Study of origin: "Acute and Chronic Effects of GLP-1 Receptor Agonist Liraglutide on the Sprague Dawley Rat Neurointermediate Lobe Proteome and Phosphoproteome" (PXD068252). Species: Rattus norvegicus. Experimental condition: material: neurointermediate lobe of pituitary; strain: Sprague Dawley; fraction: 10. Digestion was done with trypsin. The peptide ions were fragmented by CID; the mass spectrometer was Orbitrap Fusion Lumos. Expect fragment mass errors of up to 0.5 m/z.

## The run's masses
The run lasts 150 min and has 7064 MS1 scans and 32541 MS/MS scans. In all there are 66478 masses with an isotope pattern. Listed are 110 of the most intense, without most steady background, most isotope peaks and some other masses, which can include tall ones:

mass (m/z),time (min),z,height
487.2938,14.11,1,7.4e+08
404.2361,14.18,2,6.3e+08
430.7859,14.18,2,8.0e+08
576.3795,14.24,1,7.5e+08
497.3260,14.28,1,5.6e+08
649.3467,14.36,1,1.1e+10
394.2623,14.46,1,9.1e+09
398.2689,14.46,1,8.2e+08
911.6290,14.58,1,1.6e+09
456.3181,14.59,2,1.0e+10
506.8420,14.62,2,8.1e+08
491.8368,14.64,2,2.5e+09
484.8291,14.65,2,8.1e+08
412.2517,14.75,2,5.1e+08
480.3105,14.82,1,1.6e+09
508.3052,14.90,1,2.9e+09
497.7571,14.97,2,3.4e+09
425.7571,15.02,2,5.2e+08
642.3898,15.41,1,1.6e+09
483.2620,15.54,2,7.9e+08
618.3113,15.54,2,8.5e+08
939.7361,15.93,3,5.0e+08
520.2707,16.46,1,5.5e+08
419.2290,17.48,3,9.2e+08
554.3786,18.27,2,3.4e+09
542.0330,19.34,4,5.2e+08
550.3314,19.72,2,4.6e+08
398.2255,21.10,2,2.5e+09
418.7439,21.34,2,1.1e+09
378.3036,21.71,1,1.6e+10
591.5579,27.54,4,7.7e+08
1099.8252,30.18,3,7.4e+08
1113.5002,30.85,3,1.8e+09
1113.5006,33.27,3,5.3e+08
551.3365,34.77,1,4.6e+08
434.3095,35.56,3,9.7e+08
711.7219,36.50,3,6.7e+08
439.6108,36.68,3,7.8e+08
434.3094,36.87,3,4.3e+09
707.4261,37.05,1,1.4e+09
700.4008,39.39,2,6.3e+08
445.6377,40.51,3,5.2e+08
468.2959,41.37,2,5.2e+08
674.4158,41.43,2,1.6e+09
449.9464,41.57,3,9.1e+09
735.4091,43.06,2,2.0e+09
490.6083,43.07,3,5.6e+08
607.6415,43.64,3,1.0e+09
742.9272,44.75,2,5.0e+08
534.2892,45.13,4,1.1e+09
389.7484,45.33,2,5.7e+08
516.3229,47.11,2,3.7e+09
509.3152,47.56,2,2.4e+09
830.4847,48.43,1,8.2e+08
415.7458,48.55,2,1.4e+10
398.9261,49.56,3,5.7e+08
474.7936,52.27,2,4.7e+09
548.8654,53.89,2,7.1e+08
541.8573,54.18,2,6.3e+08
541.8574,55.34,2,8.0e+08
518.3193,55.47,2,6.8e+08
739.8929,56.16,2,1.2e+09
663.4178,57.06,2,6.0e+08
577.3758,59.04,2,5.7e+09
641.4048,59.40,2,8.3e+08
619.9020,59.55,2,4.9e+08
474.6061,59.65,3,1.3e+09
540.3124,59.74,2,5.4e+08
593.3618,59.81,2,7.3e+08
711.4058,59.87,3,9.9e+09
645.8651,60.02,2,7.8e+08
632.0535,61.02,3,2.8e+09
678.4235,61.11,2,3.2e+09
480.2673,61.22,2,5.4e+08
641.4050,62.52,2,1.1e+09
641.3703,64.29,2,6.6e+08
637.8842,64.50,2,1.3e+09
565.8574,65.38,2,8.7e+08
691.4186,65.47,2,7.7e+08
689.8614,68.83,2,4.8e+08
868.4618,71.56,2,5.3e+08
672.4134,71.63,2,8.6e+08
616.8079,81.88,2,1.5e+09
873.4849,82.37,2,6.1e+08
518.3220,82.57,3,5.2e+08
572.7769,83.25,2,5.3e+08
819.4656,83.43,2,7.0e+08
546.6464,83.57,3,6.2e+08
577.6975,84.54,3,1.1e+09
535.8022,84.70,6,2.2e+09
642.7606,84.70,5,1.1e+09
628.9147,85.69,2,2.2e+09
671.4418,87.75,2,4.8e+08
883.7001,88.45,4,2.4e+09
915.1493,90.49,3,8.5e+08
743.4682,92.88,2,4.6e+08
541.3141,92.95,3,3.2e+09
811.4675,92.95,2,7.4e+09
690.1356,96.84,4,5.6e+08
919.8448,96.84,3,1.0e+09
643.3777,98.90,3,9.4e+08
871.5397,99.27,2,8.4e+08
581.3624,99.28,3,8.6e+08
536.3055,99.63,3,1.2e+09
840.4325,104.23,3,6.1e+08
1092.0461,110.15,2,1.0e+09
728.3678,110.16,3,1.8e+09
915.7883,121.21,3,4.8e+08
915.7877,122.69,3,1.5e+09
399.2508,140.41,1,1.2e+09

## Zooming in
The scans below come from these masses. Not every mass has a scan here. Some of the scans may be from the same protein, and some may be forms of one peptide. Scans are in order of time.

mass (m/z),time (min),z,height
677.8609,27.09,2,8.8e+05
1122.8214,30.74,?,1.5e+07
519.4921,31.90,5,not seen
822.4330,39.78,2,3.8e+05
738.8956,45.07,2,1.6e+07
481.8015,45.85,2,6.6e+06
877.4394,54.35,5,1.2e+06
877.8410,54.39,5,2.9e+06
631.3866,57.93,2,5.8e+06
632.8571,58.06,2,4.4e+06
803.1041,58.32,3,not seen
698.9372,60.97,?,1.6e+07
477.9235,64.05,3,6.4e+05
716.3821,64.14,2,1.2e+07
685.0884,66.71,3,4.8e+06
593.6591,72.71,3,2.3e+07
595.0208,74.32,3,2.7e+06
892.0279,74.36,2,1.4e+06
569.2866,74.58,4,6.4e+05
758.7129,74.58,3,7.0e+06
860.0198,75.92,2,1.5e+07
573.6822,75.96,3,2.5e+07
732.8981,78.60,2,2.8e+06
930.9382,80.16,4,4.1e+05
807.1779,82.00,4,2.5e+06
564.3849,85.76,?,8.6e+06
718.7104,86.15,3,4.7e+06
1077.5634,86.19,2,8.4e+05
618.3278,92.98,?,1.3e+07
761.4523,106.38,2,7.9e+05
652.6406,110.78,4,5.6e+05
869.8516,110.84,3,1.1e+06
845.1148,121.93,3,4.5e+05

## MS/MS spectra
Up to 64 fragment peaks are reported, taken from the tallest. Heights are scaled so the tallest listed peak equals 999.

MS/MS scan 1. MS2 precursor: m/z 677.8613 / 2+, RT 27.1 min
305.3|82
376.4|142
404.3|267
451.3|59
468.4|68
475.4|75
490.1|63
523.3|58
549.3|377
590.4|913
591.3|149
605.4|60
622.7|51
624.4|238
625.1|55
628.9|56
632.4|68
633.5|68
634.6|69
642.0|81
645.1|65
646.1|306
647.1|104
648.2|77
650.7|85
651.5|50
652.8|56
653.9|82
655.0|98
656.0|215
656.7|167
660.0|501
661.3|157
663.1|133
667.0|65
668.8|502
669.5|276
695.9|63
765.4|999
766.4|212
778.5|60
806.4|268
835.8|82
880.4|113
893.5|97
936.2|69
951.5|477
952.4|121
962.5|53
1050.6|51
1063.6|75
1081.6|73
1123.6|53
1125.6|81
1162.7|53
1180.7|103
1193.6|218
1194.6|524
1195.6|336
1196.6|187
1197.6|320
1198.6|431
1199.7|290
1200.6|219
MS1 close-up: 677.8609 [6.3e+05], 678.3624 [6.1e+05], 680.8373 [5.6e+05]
ID: [+304.2071]-VADSESSTVR
Estimated confidence: high, 99%
Interpreted peaks: y5 549.3; y7 765.4; y8 880.4; y9 951.5; b1 404.3; b2 475.4; b3 590.4; b5 806.4; b6 893.5; b8 1081.6; b9 1180.7; y6-NH3 661.3; b7-H2O 962.5; b8-H2O 1063.6; b9-H2O 1162.7; a1 376.4; a5 778.5; precursor-H2O^2 668.8; b3 13C 591.3; y7 13C 766.4; y9 13C 952.4

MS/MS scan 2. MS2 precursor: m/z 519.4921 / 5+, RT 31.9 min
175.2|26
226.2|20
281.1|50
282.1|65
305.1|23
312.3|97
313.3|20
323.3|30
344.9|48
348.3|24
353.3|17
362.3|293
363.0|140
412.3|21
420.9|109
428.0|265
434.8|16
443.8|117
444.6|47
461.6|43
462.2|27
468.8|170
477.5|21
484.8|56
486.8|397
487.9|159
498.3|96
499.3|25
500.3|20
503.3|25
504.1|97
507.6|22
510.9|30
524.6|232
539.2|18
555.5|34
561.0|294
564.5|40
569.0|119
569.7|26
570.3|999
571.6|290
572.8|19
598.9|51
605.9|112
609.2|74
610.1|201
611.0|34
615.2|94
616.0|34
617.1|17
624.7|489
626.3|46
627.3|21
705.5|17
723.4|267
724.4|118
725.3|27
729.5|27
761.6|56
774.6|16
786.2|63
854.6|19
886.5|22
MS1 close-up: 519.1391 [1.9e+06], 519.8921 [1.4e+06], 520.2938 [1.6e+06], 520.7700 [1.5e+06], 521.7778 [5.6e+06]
ID: no confident match

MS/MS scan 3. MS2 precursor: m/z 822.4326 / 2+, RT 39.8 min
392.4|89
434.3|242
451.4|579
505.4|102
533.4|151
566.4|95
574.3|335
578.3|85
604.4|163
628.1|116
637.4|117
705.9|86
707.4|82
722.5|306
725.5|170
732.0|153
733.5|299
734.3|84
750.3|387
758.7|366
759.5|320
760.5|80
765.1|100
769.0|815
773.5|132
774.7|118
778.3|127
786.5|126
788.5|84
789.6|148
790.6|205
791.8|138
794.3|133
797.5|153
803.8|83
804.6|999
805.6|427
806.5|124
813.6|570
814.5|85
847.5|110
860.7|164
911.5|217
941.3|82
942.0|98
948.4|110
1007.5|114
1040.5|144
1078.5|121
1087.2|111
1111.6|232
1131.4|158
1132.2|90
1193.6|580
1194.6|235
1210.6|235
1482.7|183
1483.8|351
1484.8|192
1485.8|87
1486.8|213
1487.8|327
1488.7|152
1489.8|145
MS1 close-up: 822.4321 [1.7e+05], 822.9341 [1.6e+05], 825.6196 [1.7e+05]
ID: [+304.2071]-EVAENC[+57.0215]ADK[+304.2071]
Estimated confidence: high, 99%
Interpreted peaks: y1 451.4; y2 566.4; y3 637.4; y4 797.5; y5 911.5; y6 1040.5; y7 1111.6; y8 1210.6; b1 434.3; b2 533.4; b3 604.4; b4 733.5; b5 847.5; b6 1007.5; b7 1078.5; b8 1193.6; a2 505.4; precursor-H2O^2 813.6; b4 13C 734.3; b8 13C 1194.6

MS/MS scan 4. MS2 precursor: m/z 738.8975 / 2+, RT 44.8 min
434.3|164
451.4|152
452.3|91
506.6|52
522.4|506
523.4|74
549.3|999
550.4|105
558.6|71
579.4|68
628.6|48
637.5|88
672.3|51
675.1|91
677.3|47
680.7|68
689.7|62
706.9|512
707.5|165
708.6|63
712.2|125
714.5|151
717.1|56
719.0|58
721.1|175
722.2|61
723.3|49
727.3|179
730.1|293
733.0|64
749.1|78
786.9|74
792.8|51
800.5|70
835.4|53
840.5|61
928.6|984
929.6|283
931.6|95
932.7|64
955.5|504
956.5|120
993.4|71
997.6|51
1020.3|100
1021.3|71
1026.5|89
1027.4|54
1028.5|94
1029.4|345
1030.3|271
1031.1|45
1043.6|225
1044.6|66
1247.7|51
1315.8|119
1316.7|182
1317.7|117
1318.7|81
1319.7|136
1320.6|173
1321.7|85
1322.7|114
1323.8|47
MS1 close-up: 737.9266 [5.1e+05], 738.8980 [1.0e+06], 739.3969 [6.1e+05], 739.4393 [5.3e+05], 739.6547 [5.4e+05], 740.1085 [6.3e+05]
ID: [+304.2071]-EN[+0.9840]GAYDAK[+304.2071]
Estimated confidence: high, 99%
Interpreted peaks: y1 451.4; y2 522.4; y3 637.5; y4 800.5; y6 928.6; y7 1043.6; b1 434.3; b2 549.3; b4 677.3; b5 840.5; b6 955.5; b7 1026.5; precursor-H2O^2 730.1; y2 13C 523.4; b2 13C 550.4; y6 13C 929.6; b6 13C 956.5; b7 13C 1027.4; y7 13C 1044.6

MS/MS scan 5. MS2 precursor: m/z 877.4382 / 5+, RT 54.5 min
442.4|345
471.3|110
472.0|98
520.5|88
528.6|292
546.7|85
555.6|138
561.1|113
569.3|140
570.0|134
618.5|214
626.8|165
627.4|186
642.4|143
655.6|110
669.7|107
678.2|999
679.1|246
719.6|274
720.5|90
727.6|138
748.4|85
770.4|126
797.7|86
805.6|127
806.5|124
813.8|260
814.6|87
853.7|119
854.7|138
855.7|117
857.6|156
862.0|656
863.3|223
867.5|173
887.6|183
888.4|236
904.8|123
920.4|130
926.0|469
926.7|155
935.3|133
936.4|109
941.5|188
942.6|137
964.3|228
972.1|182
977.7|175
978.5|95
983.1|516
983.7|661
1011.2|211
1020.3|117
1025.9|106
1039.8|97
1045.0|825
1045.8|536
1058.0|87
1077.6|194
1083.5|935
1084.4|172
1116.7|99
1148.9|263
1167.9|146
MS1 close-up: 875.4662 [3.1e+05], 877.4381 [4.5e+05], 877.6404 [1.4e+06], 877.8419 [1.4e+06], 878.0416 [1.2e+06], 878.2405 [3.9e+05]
ID: [+304.2071]-HAEQNGPVDGQGDNPGTQAAEHGADTAVPSDGDK[+304.2071]K[+304.2071]
Estimated confidence: fairly high, 95%
Interpreted peaks: y7^2 678.2; y8^2 727.6; y22^3 926.0; y24^3 983.1; b3 642.4; b4 770.4; b6 941.5; b6^2 471.3; b8^2 569.3; b9^2 626.8; b10^2 655.6; b11^2 719.6; b13^2 805.6; b1 or y2^2 442.4; b18-H2O^2 or y26^3 1045.0; b6 13C 942.6

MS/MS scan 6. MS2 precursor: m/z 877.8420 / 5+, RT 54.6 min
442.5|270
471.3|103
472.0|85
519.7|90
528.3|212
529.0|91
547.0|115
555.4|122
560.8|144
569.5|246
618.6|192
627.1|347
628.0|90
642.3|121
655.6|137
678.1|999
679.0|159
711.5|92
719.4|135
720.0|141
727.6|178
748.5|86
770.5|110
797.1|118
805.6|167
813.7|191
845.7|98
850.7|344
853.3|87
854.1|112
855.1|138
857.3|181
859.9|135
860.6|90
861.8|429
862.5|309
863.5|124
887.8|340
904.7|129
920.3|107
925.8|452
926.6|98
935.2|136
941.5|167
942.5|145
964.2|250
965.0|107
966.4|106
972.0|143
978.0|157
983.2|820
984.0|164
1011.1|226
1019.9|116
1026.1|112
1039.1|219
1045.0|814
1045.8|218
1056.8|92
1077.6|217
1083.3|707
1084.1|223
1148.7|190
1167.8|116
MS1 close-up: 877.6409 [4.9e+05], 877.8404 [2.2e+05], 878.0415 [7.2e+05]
ID: [+304.2071]-HAEQNGPVDGQGDNPGTQAAEHGADTAVPSDGDK[+304.2071]K[+304.2071] via the M+2 peak
Estimated confidence: high, 98%
Interpreted peaks: y7^2 678.1; y8^2 727.6; y13^2 935.2; y21^3 887.8; y22^3 925.8; y24^3 983.2; y27^3 1083.3; b3 642.3; b4 770.5; b6 941.5; b6^2 471.3; b8^2 569.5; b9^2 627.1; b11^2 719.4; b13^2 805.6; b18-H2O^2 or y26^3 1045.0

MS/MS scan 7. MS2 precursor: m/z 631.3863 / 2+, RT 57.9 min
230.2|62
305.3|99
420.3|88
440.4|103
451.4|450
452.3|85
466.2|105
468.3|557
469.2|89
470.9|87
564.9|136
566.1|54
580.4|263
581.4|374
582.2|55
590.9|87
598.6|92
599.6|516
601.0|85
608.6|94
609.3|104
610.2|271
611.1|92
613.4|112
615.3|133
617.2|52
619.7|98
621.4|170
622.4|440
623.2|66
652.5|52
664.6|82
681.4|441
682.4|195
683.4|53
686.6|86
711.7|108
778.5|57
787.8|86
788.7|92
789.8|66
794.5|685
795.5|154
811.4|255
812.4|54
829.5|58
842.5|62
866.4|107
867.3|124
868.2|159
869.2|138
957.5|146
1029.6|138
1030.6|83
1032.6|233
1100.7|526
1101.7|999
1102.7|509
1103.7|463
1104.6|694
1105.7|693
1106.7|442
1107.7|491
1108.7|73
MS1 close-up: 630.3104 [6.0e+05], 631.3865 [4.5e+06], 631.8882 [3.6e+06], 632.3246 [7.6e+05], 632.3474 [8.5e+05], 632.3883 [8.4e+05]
ID: [+304.2071]-YLVLFFR
Estimated confidence: medium, 65%
Interpreted peaks: y5 681.4; y6 794.5; b1 468.3; b2 581.4; y2-NH3 305.3; y3-H2O 451.4; a1 440.4; a3 652.5; precursor-H2O^2 622.4; y3-H2O 13C 452.3; y5 13C 682.4; y6 13C 795.5

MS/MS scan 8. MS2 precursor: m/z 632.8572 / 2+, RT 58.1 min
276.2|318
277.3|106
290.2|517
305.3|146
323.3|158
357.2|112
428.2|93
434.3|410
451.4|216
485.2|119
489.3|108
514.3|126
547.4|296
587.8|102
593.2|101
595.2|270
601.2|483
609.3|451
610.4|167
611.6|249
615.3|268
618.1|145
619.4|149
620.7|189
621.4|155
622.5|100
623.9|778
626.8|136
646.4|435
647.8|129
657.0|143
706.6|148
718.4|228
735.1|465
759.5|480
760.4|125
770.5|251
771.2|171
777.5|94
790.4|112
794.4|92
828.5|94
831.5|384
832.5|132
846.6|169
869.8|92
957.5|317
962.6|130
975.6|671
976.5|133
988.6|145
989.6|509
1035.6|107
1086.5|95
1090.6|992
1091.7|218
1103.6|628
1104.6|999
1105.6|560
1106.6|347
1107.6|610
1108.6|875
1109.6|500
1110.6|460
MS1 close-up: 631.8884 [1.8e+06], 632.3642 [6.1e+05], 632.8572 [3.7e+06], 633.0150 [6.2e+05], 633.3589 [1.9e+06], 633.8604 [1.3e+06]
ID: [+304.2071]-EIVLSEDR
Estimated confidence: fairly high, 90%
Next best: [+304.2071]-ELVLSEDR - very low, 10%
I/L variants: identical fragment masses.
Interpreted peaks under the best match: y2 290.2; y5 619.4; y6 718.4; y7 831.5; b1 434.3; b2 547.4; b3 646.4; b4 759.5; b5 846.6; b6 975.6; b7 1090.6; b5-H2O 828.5; b6-H2O 957.5; precursor-H2O^2 623.9; b4 13C 760.4; y7 13C 832.5; b6 13C 976.5; b7 13C 1091.7

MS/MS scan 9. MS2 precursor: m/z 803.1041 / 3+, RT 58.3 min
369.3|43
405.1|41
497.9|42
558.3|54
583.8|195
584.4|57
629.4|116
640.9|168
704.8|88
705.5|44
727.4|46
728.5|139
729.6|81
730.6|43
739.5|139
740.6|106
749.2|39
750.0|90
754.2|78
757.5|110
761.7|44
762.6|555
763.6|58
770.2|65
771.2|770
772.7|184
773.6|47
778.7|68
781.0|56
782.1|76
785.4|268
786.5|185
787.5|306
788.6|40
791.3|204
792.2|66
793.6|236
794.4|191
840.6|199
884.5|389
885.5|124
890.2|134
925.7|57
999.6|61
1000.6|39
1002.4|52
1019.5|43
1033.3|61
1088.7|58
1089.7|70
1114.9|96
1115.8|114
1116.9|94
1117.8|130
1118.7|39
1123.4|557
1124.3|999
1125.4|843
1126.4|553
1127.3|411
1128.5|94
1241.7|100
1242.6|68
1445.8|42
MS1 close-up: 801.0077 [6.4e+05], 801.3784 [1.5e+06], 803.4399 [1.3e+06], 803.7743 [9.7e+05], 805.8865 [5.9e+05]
ID: [+304.2071]-K[+304.2071]AWGN[+0.9840]NQDGVVASQPAR
Estimated confidence: medium, 65%
Next best: [+304.2071]-K[+304.2071]AWGNN[+0.9840]QDGVVASQPAR - very low, 30%
The peaks do not settle the modification site.
Interpreted peaks under the best match: y5 558.3; y6 629.4; y7 728.5; y9 884.5; y10 999.6; y12 1241.7; b1^2 369.3; b3^2 497.9; b5^2 583.8; b6^2 640.9; b8^2 762.6; b10^2 840.6; b11^2 890.2; b12^2 925.7; b14^2 1033.3; b9-H2O^2 782.1; y7 13C 729.6; y9 13C 885.5; y10 13C 1000.6; y12 13C 1242.6

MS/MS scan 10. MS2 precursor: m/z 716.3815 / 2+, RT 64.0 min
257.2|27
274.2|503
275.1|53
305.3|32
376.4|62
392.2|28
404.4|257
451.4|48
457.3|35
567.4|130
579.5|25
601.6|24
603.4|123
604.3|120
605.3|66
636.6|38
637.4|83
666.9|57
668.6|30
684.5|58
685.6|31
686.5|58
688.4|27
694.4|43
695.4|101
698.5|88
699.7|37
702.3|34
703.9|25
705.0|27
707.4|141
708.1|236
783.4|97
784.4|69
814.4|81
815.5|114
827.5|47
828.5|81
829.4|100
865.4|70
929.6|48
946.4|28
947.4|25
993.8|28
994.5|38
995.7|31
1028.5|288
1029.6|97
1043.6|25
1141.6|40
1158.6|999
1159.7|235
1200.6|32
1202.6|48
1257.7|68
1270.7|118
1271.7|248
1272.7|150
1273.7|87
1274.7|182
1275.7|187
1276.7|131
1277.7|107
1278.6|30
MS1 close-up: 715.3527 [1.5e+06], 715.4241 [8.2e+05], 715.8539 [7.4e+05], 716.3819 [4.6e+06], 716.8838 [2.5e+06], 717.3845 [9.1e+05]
ID: [+304.2071]-VYFTNNDVR
Estimated confidence: high, 99%
Interpreted peaks: y2 274.2; y7 865.4; y8 1028.5; b1 404.4; b2 567.4; b4 815.5; b5 929.6; b6 1043.6; b7 1158.6; b8 1257.7; y2-NH3 257.2; b7-NH3 1141.6; a1 376.4; a3 686.5; precursor-H2O^2 707.4; y8 13C 1029.6; b7 13C 1159.7

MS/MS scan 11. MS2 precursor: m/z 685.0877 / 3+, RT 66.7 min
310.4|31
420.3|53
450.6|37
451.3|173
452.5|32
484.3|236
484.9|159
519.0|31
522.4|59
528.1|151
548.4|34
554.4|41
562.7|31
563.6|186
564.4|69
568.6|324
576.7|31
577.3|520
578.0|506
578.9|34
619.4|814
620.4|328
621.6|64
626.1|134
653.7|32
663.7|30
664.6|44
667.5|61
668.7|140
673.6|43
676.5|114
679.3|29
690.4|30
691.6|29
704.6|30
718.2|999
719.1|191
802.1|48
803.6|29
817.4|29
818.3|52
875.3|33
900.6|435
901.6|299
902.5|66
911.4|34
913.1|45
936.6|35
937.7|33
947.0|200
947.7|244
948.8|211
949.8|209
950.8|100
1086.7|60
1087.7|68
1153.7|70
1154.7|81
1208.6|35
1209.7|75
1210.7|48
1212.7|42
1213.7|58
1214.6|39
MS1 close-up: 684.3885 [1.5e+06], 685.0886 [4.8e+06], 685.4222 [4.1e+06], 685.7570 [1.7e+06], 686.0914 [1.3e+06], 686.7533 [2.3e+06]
ID: [+304.2071]-N[+0.9840]K[+304.2071]DSVPLAPAK[+304.2071]
Estimated confidence: high, 99%
Interpreted peaks: y1 451.3; y2 522.4; y3 619.4; y4 690.4; y5 803.6; y6 900.6; y8 1086.7; b1 420.3; b3^2 484.3; b4^2 528.1; b5 1153.7; b5^2 577.3; b6^2 626.1; b8^2 718.2; b10^2 802.1; b5-H2O^2 568.6; y1 13C 452.5; y3 13C 620.4; y6 13C 901.6

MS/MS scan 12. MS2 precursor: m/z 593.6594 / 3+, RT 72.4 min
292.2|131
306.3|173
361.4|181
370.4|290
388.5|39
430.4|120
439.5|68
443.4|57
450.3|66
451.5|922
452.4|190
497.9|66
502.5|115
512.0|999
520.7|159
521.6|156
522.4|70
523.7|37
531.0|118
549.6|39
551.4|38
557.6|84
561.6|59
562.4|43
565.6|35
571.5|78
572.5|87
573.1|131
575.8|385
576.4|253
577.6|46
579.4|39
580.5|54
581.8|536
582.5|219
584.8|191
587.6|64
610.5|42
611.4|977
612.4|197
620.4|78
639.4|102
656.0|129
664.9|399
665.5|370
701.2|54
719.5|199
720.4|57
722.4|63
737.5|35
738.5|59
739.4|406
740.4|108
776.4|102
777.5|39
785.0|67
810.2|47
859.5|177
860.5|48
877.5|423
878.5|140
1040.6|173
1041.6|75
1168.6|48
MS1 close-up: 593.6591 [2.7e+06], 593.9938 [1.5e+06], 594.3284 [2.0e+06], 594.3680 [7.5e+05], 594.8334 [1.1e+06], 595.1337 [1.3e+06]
ID: [+304.2071]-LSDVGTYQC[+57.0215]K[+304.2071]
Estimated confidence: high, 99%
Interpreted peaks: y1 451.5; y2 611.4; y2^2 306.3; y3 739.4; y3^2 370.4; y5^2 502.5; y6^2 531.0; y7^2 580.5; b3 620.4; b4 719.5; b5 776.4; b6 877.5; b6^2 439.5; b7 1040.6; b7^2 520.7; b8 1168.6; b8^2 584.8; b9^2 664.9; y3-NH3 722.4; b6-H2O 859.5; b6-H2O^2 430.4; b7-H2O^2 512.0; b8-H2O^2 575.8; b9-H2O^2 656.0; y1 13C 452.4; y2 13C 612.4; b4 13C 720.4; y3 13C 740.4; b5 13C 777.5; b6-H2O 13C 860.5; b6 13C 878.5; b7 13C 1041.6

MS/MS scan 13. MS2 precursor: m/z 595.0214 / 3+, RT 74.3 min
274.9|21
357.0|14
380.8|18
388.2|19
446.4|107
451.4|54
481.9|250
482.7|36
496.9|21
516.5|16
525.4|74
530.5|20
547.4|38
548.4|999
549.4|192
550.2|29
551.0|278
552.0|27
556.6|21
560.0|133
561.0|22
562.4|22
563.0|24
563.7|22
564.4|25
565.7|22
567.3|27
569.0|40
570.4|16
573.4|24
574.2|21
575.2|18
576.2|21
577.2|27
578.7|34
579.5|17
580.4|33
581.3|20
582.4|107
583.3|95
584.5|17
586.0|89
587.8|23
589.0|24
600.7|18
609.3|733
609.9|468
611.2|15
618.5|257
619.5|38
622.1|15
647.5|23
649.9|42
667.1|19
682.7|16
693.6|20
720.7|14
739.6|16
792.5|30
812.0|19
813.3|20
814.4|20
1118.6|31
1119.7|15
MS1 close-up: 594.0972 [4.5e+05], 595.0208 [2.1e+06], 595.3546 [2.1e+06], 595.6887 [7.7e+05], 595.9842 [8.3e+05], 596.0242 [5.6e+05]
ID: [+304.2071]-LGSTEVASSVPK[+304.2071]
Estimated confidence: high, 99%
Interpreted peaks: y1 451.4; y2 548.4; y2^2 274.9; y3 647.5; b3 562.4; b5 792.5; b6^2 446.4; b7^2 481.9; b8^2 525.4; b9^2 569.0; b10^2 618.5; b9-H2O 1118.6; b9-H2O^2 560.0; b10-H2O^2 609.3; y2 13C 549.4; b9-H2O 13C 1119.7

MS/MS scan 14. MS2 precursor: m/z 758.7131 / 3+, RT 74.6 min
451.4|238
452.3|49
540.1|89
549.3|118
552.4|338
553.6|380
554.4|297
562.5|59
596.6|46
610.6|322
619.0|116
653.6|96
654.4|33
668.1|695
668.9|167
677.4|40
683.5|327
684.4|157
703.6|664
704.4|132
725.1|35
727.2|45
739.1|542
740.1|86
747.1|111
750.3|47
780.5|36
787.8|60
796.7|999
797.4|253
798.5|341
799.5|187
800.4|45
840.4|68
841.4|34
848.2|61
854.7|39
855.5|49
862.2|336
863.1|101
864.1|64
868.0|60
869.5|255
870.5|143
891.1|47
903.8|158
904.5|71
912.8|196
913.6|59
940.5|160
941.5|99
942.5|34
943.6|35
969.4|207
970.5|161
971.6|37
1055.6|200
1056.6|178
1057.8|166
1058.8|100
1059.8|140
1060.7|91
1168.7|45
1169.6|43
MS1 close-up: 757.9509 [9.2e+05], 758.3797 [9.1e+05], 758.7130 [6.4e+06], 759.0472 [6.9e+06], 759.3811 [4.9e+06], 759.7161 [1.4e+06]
ID: [+304.2071]-EDQYEHLDAADMTK[+304.2071]
Estimated confidence: high, 99%
Interpreted peaks: y1 451.4; y2 552.4; y3 683.5; y4 798.5; y5 869.5; y6 940.5; y7 1055.6; y8 1168.7; y9^2 653.6; b2 549.3; b3 677.4; b4 840.4; b5 969.4; b6^2 553.6; b7^2 610.6; b8^2 668.1; b9^2 703.6; b10^2 739.1; b11^2 796.7; b12^2 862.2; y4-H2O 780.5; y1 13C 452.3; y3 13C 684.4; b4 13C 841.4; y5 13C 870.5; b5 13C 970.5

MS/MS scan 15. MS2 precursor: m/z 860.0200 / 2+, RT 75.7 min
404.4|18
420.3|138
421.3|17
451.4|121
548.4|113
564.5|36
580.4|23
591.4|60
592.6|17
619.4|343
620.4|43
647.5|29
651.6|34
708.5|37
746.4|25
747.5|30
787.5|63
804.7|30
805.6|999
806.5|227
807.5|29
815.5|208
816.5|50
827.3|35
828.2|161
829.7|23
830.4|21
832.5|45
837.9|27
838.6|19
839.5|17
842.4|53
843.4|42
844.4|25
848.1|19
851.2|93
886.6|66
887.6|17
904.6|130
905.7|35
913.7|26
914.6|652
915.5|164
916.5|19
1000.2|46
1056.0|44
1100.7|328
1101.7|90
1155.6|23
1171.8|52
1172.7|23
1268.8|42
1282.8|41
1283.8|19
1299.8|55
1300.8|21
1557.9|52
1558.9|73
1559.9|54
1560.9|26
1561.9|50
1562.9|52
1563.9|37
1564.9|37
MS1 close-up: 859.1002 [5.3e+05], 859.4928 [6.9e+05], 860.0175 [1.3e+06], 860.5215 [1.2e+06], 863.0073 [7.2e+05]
ID: [+304.2071]-DQAPVVPGSLK[+304.2071]
Estimated confidence: high, 99%
Interpreted peaks: y1 451.4; y2 564.5; y3 651.6; y4 708.5; y5 805.6; y6 904.6; y8 1100.7; y9 1171.8; y10 1299.8; b1 420.3; b2 548.4; b3 619.4; b5 815.5; b6 914.6; b9 1155.6; b10 1268.8; y10-NH3 1282.8; a3 591.4; precursor-H2O^2 851.2; b1 13C 421.3; b3 13C 620.4; y5 13C 806.5; b5 13C 816.5; y6 13C 905.7; b6 13C 915.5; y8 13C 1101.7; y9 13C 1172.7; y10-NH3 13C 1283.8; y10 13C 1300.8

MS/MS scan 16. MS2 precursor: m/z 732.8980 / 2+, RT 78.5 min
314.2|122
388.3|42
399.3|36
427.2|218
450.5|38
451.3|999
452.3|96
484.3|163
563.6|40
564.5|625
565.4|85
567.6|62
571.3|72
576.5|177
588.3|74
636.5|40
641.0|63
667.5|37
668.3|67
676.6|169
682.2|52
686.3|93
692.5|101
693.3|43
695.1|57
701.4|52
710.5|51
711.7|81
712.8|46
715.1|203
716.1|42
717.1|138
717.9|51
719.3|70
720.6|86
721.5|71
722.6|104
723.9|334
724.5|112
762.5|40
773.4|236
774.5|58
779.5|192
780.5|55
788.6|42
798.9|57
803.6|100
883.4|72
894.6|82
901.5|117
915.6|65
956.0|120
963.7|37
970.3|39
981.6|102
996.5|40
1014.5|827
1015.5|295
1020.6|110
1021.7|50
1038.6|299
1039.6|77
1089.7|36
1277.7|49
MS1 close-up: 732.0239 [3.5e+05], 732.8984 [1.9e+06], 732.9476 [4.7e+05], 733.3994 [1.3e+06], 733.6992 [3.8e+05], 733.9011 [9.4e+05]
ID: [+42.0106]-AAEIGSDSQLK[+304.2071]
Estimated confidence: high, 99%
Interpreted peaks: y1 451.3; y2 564.5; y3 692.5; y4 779.5; y5 894.6; y6 981.6; y7 1038.6; y8^2 576.5; y9^2 641.0; y10^2 676.6; b3 314.2; b4 427.2; b5 484.3; b6 571.3; b7 686.3; b8 773.4; b9 901.5; b10 1014.5; y4-NH3 762.5; y6-H2O 963.7; y7-H2O 1020.6; b7-H2O 668.3; b9-H2O 883.4; b10-H2O 996.5; a4 399.3; precursor-H2O^2 723.9; y1 13C 452.3; y2 13C 565.4; y3 13C 693.3; b8 13C 774.5; y4 13C 780.5; b10 13C 1015.5; y7 13C 1039.6

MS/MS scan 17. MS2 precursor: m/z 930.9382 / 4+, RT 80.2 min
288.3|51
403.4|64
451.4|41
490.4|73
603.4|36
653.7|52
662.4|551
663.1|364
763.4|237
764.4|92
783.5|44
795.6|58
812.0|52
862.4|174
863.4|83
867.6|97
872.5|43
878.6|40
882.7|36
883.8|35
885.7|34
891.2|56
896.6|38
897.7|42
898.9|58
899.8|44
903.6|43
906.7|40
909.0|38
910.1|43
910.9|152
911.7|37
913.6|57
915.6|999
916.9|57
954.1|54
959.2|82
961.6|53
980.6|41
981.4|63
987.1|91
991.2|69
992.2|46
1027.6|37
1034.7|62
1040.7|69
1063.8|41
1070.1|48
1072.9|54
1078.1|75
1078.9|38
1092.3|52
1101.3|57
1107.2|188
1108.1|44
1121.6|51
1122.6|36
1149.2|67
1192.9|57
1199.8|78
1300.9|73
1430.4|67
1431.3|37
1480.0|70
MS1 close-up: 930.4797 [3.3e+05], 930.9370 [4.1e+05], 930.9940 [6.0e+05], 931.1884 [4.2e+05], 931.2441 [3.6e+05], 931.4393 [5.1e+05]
ID: [+304.2071]-NNQETK[+304.2071]PSDDENSDNSSEC[+57.0215]VVC[+57.0215]LSDLR
Estimated confidence: high, 99%
Interpreted peaks: y2 288.3; y3 403.4; y4 490.4; y5 603.4; y6 763.4; y7 862.4; y8 961.6; y9 1121.6; y21^2 1199.8; b6^2 662.4; b9^2 812.0; b12^2 991.2; b13^2 1034.7; b14^2 1092.3; b15^2 1149.2; b16^2 1192.9; b18^2 1300.9; b20^2 1430.4; y6 13C 764.4; y7 13C 863.4; y9 13C 1122.6

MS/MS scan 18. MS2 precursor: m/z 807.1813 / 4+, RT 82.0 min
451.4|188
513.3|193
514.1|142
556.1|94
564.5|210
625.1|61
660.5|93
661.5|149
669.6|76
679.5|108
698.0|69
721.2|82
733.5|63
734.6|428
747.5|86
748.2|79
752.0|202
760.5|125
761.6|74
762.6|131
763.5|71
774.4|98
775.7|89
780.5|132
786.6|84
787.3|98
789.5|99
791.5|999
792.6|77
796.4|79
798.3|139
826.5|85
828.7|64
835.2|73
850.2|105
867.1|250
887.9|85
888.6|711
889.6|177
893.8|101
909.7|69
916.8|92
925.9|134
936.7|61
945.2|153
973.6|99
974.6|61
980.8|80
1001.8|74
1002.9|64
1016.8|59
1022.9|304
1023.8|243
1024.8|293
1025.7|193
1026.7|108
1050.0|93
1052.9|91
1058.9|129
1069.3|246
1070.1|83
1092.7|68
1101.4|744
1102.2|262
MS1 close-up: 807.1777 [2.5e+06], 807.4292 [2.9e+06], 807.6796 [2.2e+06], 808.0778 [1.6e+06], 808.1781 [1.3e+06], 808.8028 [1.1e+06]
ID: [+304.2071]-LVSGVQHPGSAGVYETTQHFM[+15.9949]DIK[+304.2071]
Estimated confidence: high, 99%
Interpreted peaks: y1 451.4; y2 564.5; y3 679.5; y4 826.5; y5 973.6; y6^2 556.1; y11^2 867.1; y12^2 916.8; y13^2 945.2; y14^2 980.8; y16^2 1052.9; y17^2 1101.4; y17^3 734.6; b5 760.5; b6 888.6; b7^2 513.3; b11^2 669.6; b12^2 698.0; b13^2 747.5; b15^2 893.8; b18^2 1058.9; b5 13C 761.6; b6 13C 889.6; y5 13C 974.6

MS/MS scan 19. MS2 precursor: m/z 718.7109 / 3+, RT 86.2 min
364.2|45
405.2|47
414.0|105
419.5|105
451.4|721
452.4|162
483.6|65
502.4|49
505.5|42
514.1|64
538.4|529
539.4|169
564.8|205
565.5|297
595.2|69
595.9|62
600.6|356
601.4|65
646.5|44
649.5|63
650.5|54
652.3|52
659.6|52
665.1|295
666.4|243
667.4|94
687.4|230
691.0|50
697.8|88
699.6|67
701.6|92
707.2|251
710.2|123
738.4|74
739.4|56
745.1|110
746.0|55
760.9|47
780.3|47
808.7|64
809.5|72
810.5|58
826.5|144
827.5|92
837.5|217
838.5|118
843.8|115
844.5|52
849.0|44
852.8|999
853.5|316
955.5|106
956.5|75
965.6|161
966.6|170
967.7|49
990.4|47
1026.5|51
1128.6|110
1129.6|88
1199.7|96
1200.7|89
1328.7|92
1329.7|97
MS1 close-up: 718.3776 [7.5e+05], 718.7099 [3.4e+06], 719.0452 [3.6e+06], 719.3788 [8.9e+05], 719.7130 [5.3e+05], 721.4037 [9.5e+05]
ID: [+304.2071]-FQSAVQYAEC[+57.0215]QSK[+304.2071]
Estimated confidence: high, 99%
Interpreted peaks: y1 451.4; y2 538.4; y3 666.4; y4 826.5; y4^2 414.0; y5 955.5; y6 1026.5; y6^2 514.1; y8^2 659.6; b4 738.4; b5 837.5; b5^2 419.5; b6 965.6; b7 1128.6; b7^2 564.8; b8 1199.7; b8^2 600.6; b9 1328.7; b9^2 665.1; b10^2 745.1; b12^2 852.8; y2 13C 539.4; y4 13C 827.5; b5 13C 838.5; y5 13C 956.5; b7 13C 1129.6; b8 13C 1200.7

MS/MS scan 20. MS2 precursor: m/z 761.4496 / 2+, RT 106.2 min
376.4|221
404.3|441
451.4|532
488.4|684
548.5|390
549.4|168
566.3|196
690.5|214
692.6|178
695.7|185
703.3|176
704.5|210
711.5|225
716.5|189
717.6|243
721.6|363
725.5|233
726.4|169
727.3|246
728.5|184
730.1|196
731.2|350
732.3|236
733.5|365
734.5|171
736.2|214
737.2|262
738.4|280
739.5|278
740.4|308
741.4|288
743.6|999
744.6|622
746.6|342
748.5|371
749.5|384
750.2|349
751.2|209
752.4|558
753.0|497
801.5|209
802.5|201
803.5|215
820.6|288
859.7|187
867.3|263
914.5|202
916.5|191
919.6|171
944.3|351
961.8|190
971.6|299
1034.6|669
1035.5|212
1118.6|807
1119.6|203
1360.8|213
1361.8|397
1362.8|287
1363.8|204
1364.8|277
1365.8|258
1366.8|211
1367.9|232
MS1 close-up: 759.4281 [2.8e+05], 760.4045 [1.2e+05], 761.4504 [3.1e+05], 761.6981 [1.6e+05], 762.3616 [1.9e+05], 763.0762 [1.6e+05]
ID: [+304.2071]-VFGIVVDEAIR
Estimated confidence: high, 99%
Interpreted peaks: y4 488.4; y7 801.5; y8 914.5; y9 971.6; y10 1118.6; b1 404.3; b4 721.6; b5 820.6; b6 919.6; b7 1034.6; a1 376.4; precursor-H2O^2 752.4; b7 13C 1035.5; y10 13C 1119.6

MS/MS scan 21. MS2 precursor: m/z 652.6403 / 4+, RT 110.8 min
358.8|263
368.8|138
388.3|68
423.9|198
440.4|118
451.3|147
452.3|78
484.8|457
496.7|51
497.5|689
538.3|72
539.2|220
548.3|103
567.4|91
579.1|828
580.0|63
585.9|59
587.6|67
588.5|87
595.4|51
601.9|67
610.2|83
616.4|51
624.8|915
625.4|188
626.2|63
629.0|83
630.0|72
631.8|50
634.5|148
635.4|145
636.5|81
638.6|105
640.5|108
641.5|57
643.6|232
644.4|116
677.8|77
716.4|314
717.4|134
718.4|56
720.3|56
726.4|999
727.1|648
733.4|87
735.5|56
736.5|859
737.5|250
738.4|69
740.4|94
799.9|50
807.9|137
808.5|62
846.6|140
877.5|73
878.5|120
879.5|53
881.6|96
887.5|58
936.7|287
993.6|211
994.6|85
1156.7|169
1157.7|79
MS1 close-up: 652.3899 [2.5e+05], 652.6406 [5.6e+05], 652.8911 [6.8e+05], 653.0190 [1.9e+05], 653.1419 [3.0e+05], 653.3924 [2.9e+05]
ID: [+304.2071]-ELSVLFYPWK[+304.2071]PTSK[+304.2071]
Estimated confidence: high, 99%
Interpreted peaks: y1 451.3; y2 538.3; y4 736.5; y4^2 368.8; y7^2 726.4; y7^3 484.8; y8^2 807.9; y8^3 539.2; y9^2 881.6; b3 634.5; b4 733.4; b5 846.6; b5^2 423.9; b6 993.6; b6^2 497.5; b7 1156.7; b7^2 579.1; b10^2 936.7; b3-H2O 616.4; y4 13C 737.5; b6 13C 994.6; b7 13C 1157.7

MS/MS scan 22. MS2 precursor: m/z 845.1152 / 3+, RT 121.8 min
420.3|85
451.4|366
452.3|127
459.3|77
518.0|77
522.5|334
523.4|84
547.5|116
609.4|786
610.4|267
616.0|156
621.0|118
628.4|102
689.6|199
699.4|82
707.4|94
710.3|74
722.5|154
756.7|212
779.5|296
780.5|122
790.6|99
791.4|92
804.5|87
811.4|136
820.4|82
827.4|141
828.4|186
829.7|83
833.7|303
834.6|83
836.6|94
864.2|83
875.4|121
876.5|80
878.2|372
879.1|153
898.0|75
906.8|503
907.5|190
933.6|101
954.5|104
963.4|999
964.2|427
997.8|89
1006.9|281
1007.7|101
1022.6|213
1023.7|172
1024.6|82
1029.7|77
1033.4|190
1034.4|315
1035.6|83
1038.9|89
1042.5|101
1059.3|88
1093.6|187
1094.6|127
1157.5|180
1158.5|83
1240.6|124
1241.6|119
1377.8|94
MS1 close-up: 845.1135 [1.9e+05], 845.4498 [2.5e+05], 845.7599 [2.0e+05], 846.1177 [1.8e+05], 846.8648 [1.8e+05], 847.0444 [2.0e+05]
ID: [+304.2071]-DPMNLFAFGDVDGAGISAK[+304.2071]
Estimated confidence: high, 99%
Interpreted peaks: y1 451.4; y2 522.5; y3 609.4; y4 722.5; y5 779.5; y7 907.5; b1 420.3; b5 875.4; b7 1093.6; b8 1240.6; b14^2 878.2; b15^2 906.8; b16^2 963.4; b17^2 1006.9; b13-H2O^2 833.7; y13^2 or b11^2 756.7; y8 or b6 1022.6; y1 13C 452.3; y2 13C 523.4; y3 13C 610.4; y5 13C 780.5; b5 13C 876.5; b7 13C 1094.6; b8 13C 1241.6

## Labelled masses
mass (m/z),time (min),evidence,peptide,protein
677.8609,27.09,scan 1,[+304.2071]-VADSESSTVR,Nhlrc2
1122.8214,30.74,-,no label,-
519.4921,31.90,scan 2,no label,-
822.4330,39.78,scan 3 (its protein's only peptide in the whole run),[+304.2071]-EVAENC[+57.0215]ADK[+304.2071],Vps37d (rests on one peptide)
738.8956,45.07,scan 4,[+304.2071]-EN[+0.9840]GAYDAK[+304.2071],Cops3
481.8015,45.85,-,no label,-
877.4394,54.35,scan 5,[+304.2071]-HAEQNGPVDGQGDNPGTQAAEHGADTAVPSDGDK[+304.2071]K[+304.2071],Hspa4
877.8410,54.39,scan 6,[+304.2071]-HAEQNGPVDGQGDNPGTQAAEHGADTAVPSDGDK[+304.2071]K[+304.2071] via the M+2 peak,Hspa4
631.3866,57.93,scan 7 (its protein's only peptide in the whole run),[+304.2071]-YLVLFFR (uncertain),"RCG24510 (A6K6R9), if the peptide is right (rests on one peptide)"
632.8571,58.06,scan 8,[+304.2071]-EIVLSEDR,Manba (or a close relative)
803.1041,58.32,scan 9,[+304.2071]-K[+304.2071]AWGN[+0.9840]NQDGVVASQPAR (site uncertain),Snap25
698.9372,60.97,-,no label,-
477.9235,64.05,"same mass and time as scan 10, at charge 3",[+304.2071]-VYFTNNDVR,Cxadrl1
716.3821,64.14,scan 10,[+304.2071]-VYFTNNDVR,Cxadrl1
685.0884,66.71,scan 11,[+304.2071]-N[+0.9840]K[+304.2071]DSVPLAPAK[+304.2071],Map6
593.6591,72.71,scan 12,[+304.2071]-LSDVGTYQC[+57.0215]K[+304.2071],Cxadrl1
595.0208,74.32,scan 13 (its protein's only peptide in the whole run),[+304.2071]-LGSTEVASSVPK[+304.2071],Ythdf2 (rests on one peptide)
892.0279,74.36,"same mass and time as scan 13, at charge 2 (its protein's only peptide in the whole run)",[+304.2071]-LGSTEVASSVPK[+304.2071],Ythdf2 (rests on one peptide)
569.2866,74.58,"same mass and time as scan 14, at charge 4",[+304.2071]-EDQYEHLDAADMTK[+304.2071],Hspa4
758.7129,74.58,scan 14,[+304.2071]-EDQYEHLDAADMTK[+304.2071],Hspa4
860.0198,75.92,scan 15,[+304.2071]-DQAPVVPGSLK[+304.2071],Map6
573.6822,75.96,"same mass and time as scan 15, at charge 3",[+304.2071]-DQAPVVPGSLK[+304.2071],Map6
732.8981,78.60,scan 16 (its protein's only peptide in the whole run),[+42.0106]-AAEIGSDSQLK[+304.2071],Ppwd1 (rests on one peptide)
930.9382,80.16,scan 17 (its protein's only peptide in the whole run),[+304.2071]-NNQETK[+304.2071]PSDDENSDNSSEC[+57.0215]VVC[+57.0215]LSDLR,Mgrn1 (rests on one peptide)
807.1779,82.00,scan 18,[+304.2071]-LVSGVQHPGSAGVYETTQHFM[+15.9949]DIK[+304.2071],Lman1
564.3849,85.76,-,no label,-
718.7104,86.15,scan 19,[+304.2071]-FQSAVQYAEC[+57.0215]QSK[+304.2071],Manba
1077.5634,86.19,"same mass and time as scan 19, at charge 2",[+304.2071]-FQSAVQYAEC[+57.0215]QSK[+304.2071],Manba
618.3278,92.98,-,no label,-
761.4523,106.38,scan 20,[+304.2071]-VFGIVVDEAIR,Csad
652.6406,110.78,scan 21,[+304.2071]-ELSVLFYPWK[+304.2071]PTSK[+304.2071],Manba
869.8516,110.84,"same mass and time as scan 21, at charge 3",[+304.2071]-ELSVLFYPWK[+304.2071]PTSK[+304.2071],Manba
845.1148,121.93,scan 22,[+304.2071]-DPMNLFAFGDVDGAGISAK[+304.2071],Nhlrc2

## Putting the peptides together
- Scans 1 and 22: 2 peptides of NHL repeat containing 2 (Nhlrc2, A0ABK0M4I3). These scans cover residues 428-437 and 455-473 of its 752 residues.
- Scans 5, 6 and 14: 2 peptides of Heat shock 70 kDa protein 4 (Hspa4, O88600). These scans cover residues 720-733 and 799-833 of its 840 residues.
- Scans 8, 19 and 21: 3 peptides of Beta-mannosidase (Manba, Q4FZV0). These scans cover residues 144-156, 491-498 and 852-865 of its 881 residues. 1 of the peptides could also come from a close relative.
- Scans 10 and 12: 2 peptides of Coxsackie virus and adenovirus receptor-like 1 (Cxadrl1, G3V9H2). These scans cover residues 238-247 and 342-350 of its 390 residues.
- Scans 11 and 15: 2 peptides of Microtubule-associated protein 6 (Map6, Q63560). These scans cover residues 668-678 and 723-733 of its 952 residues.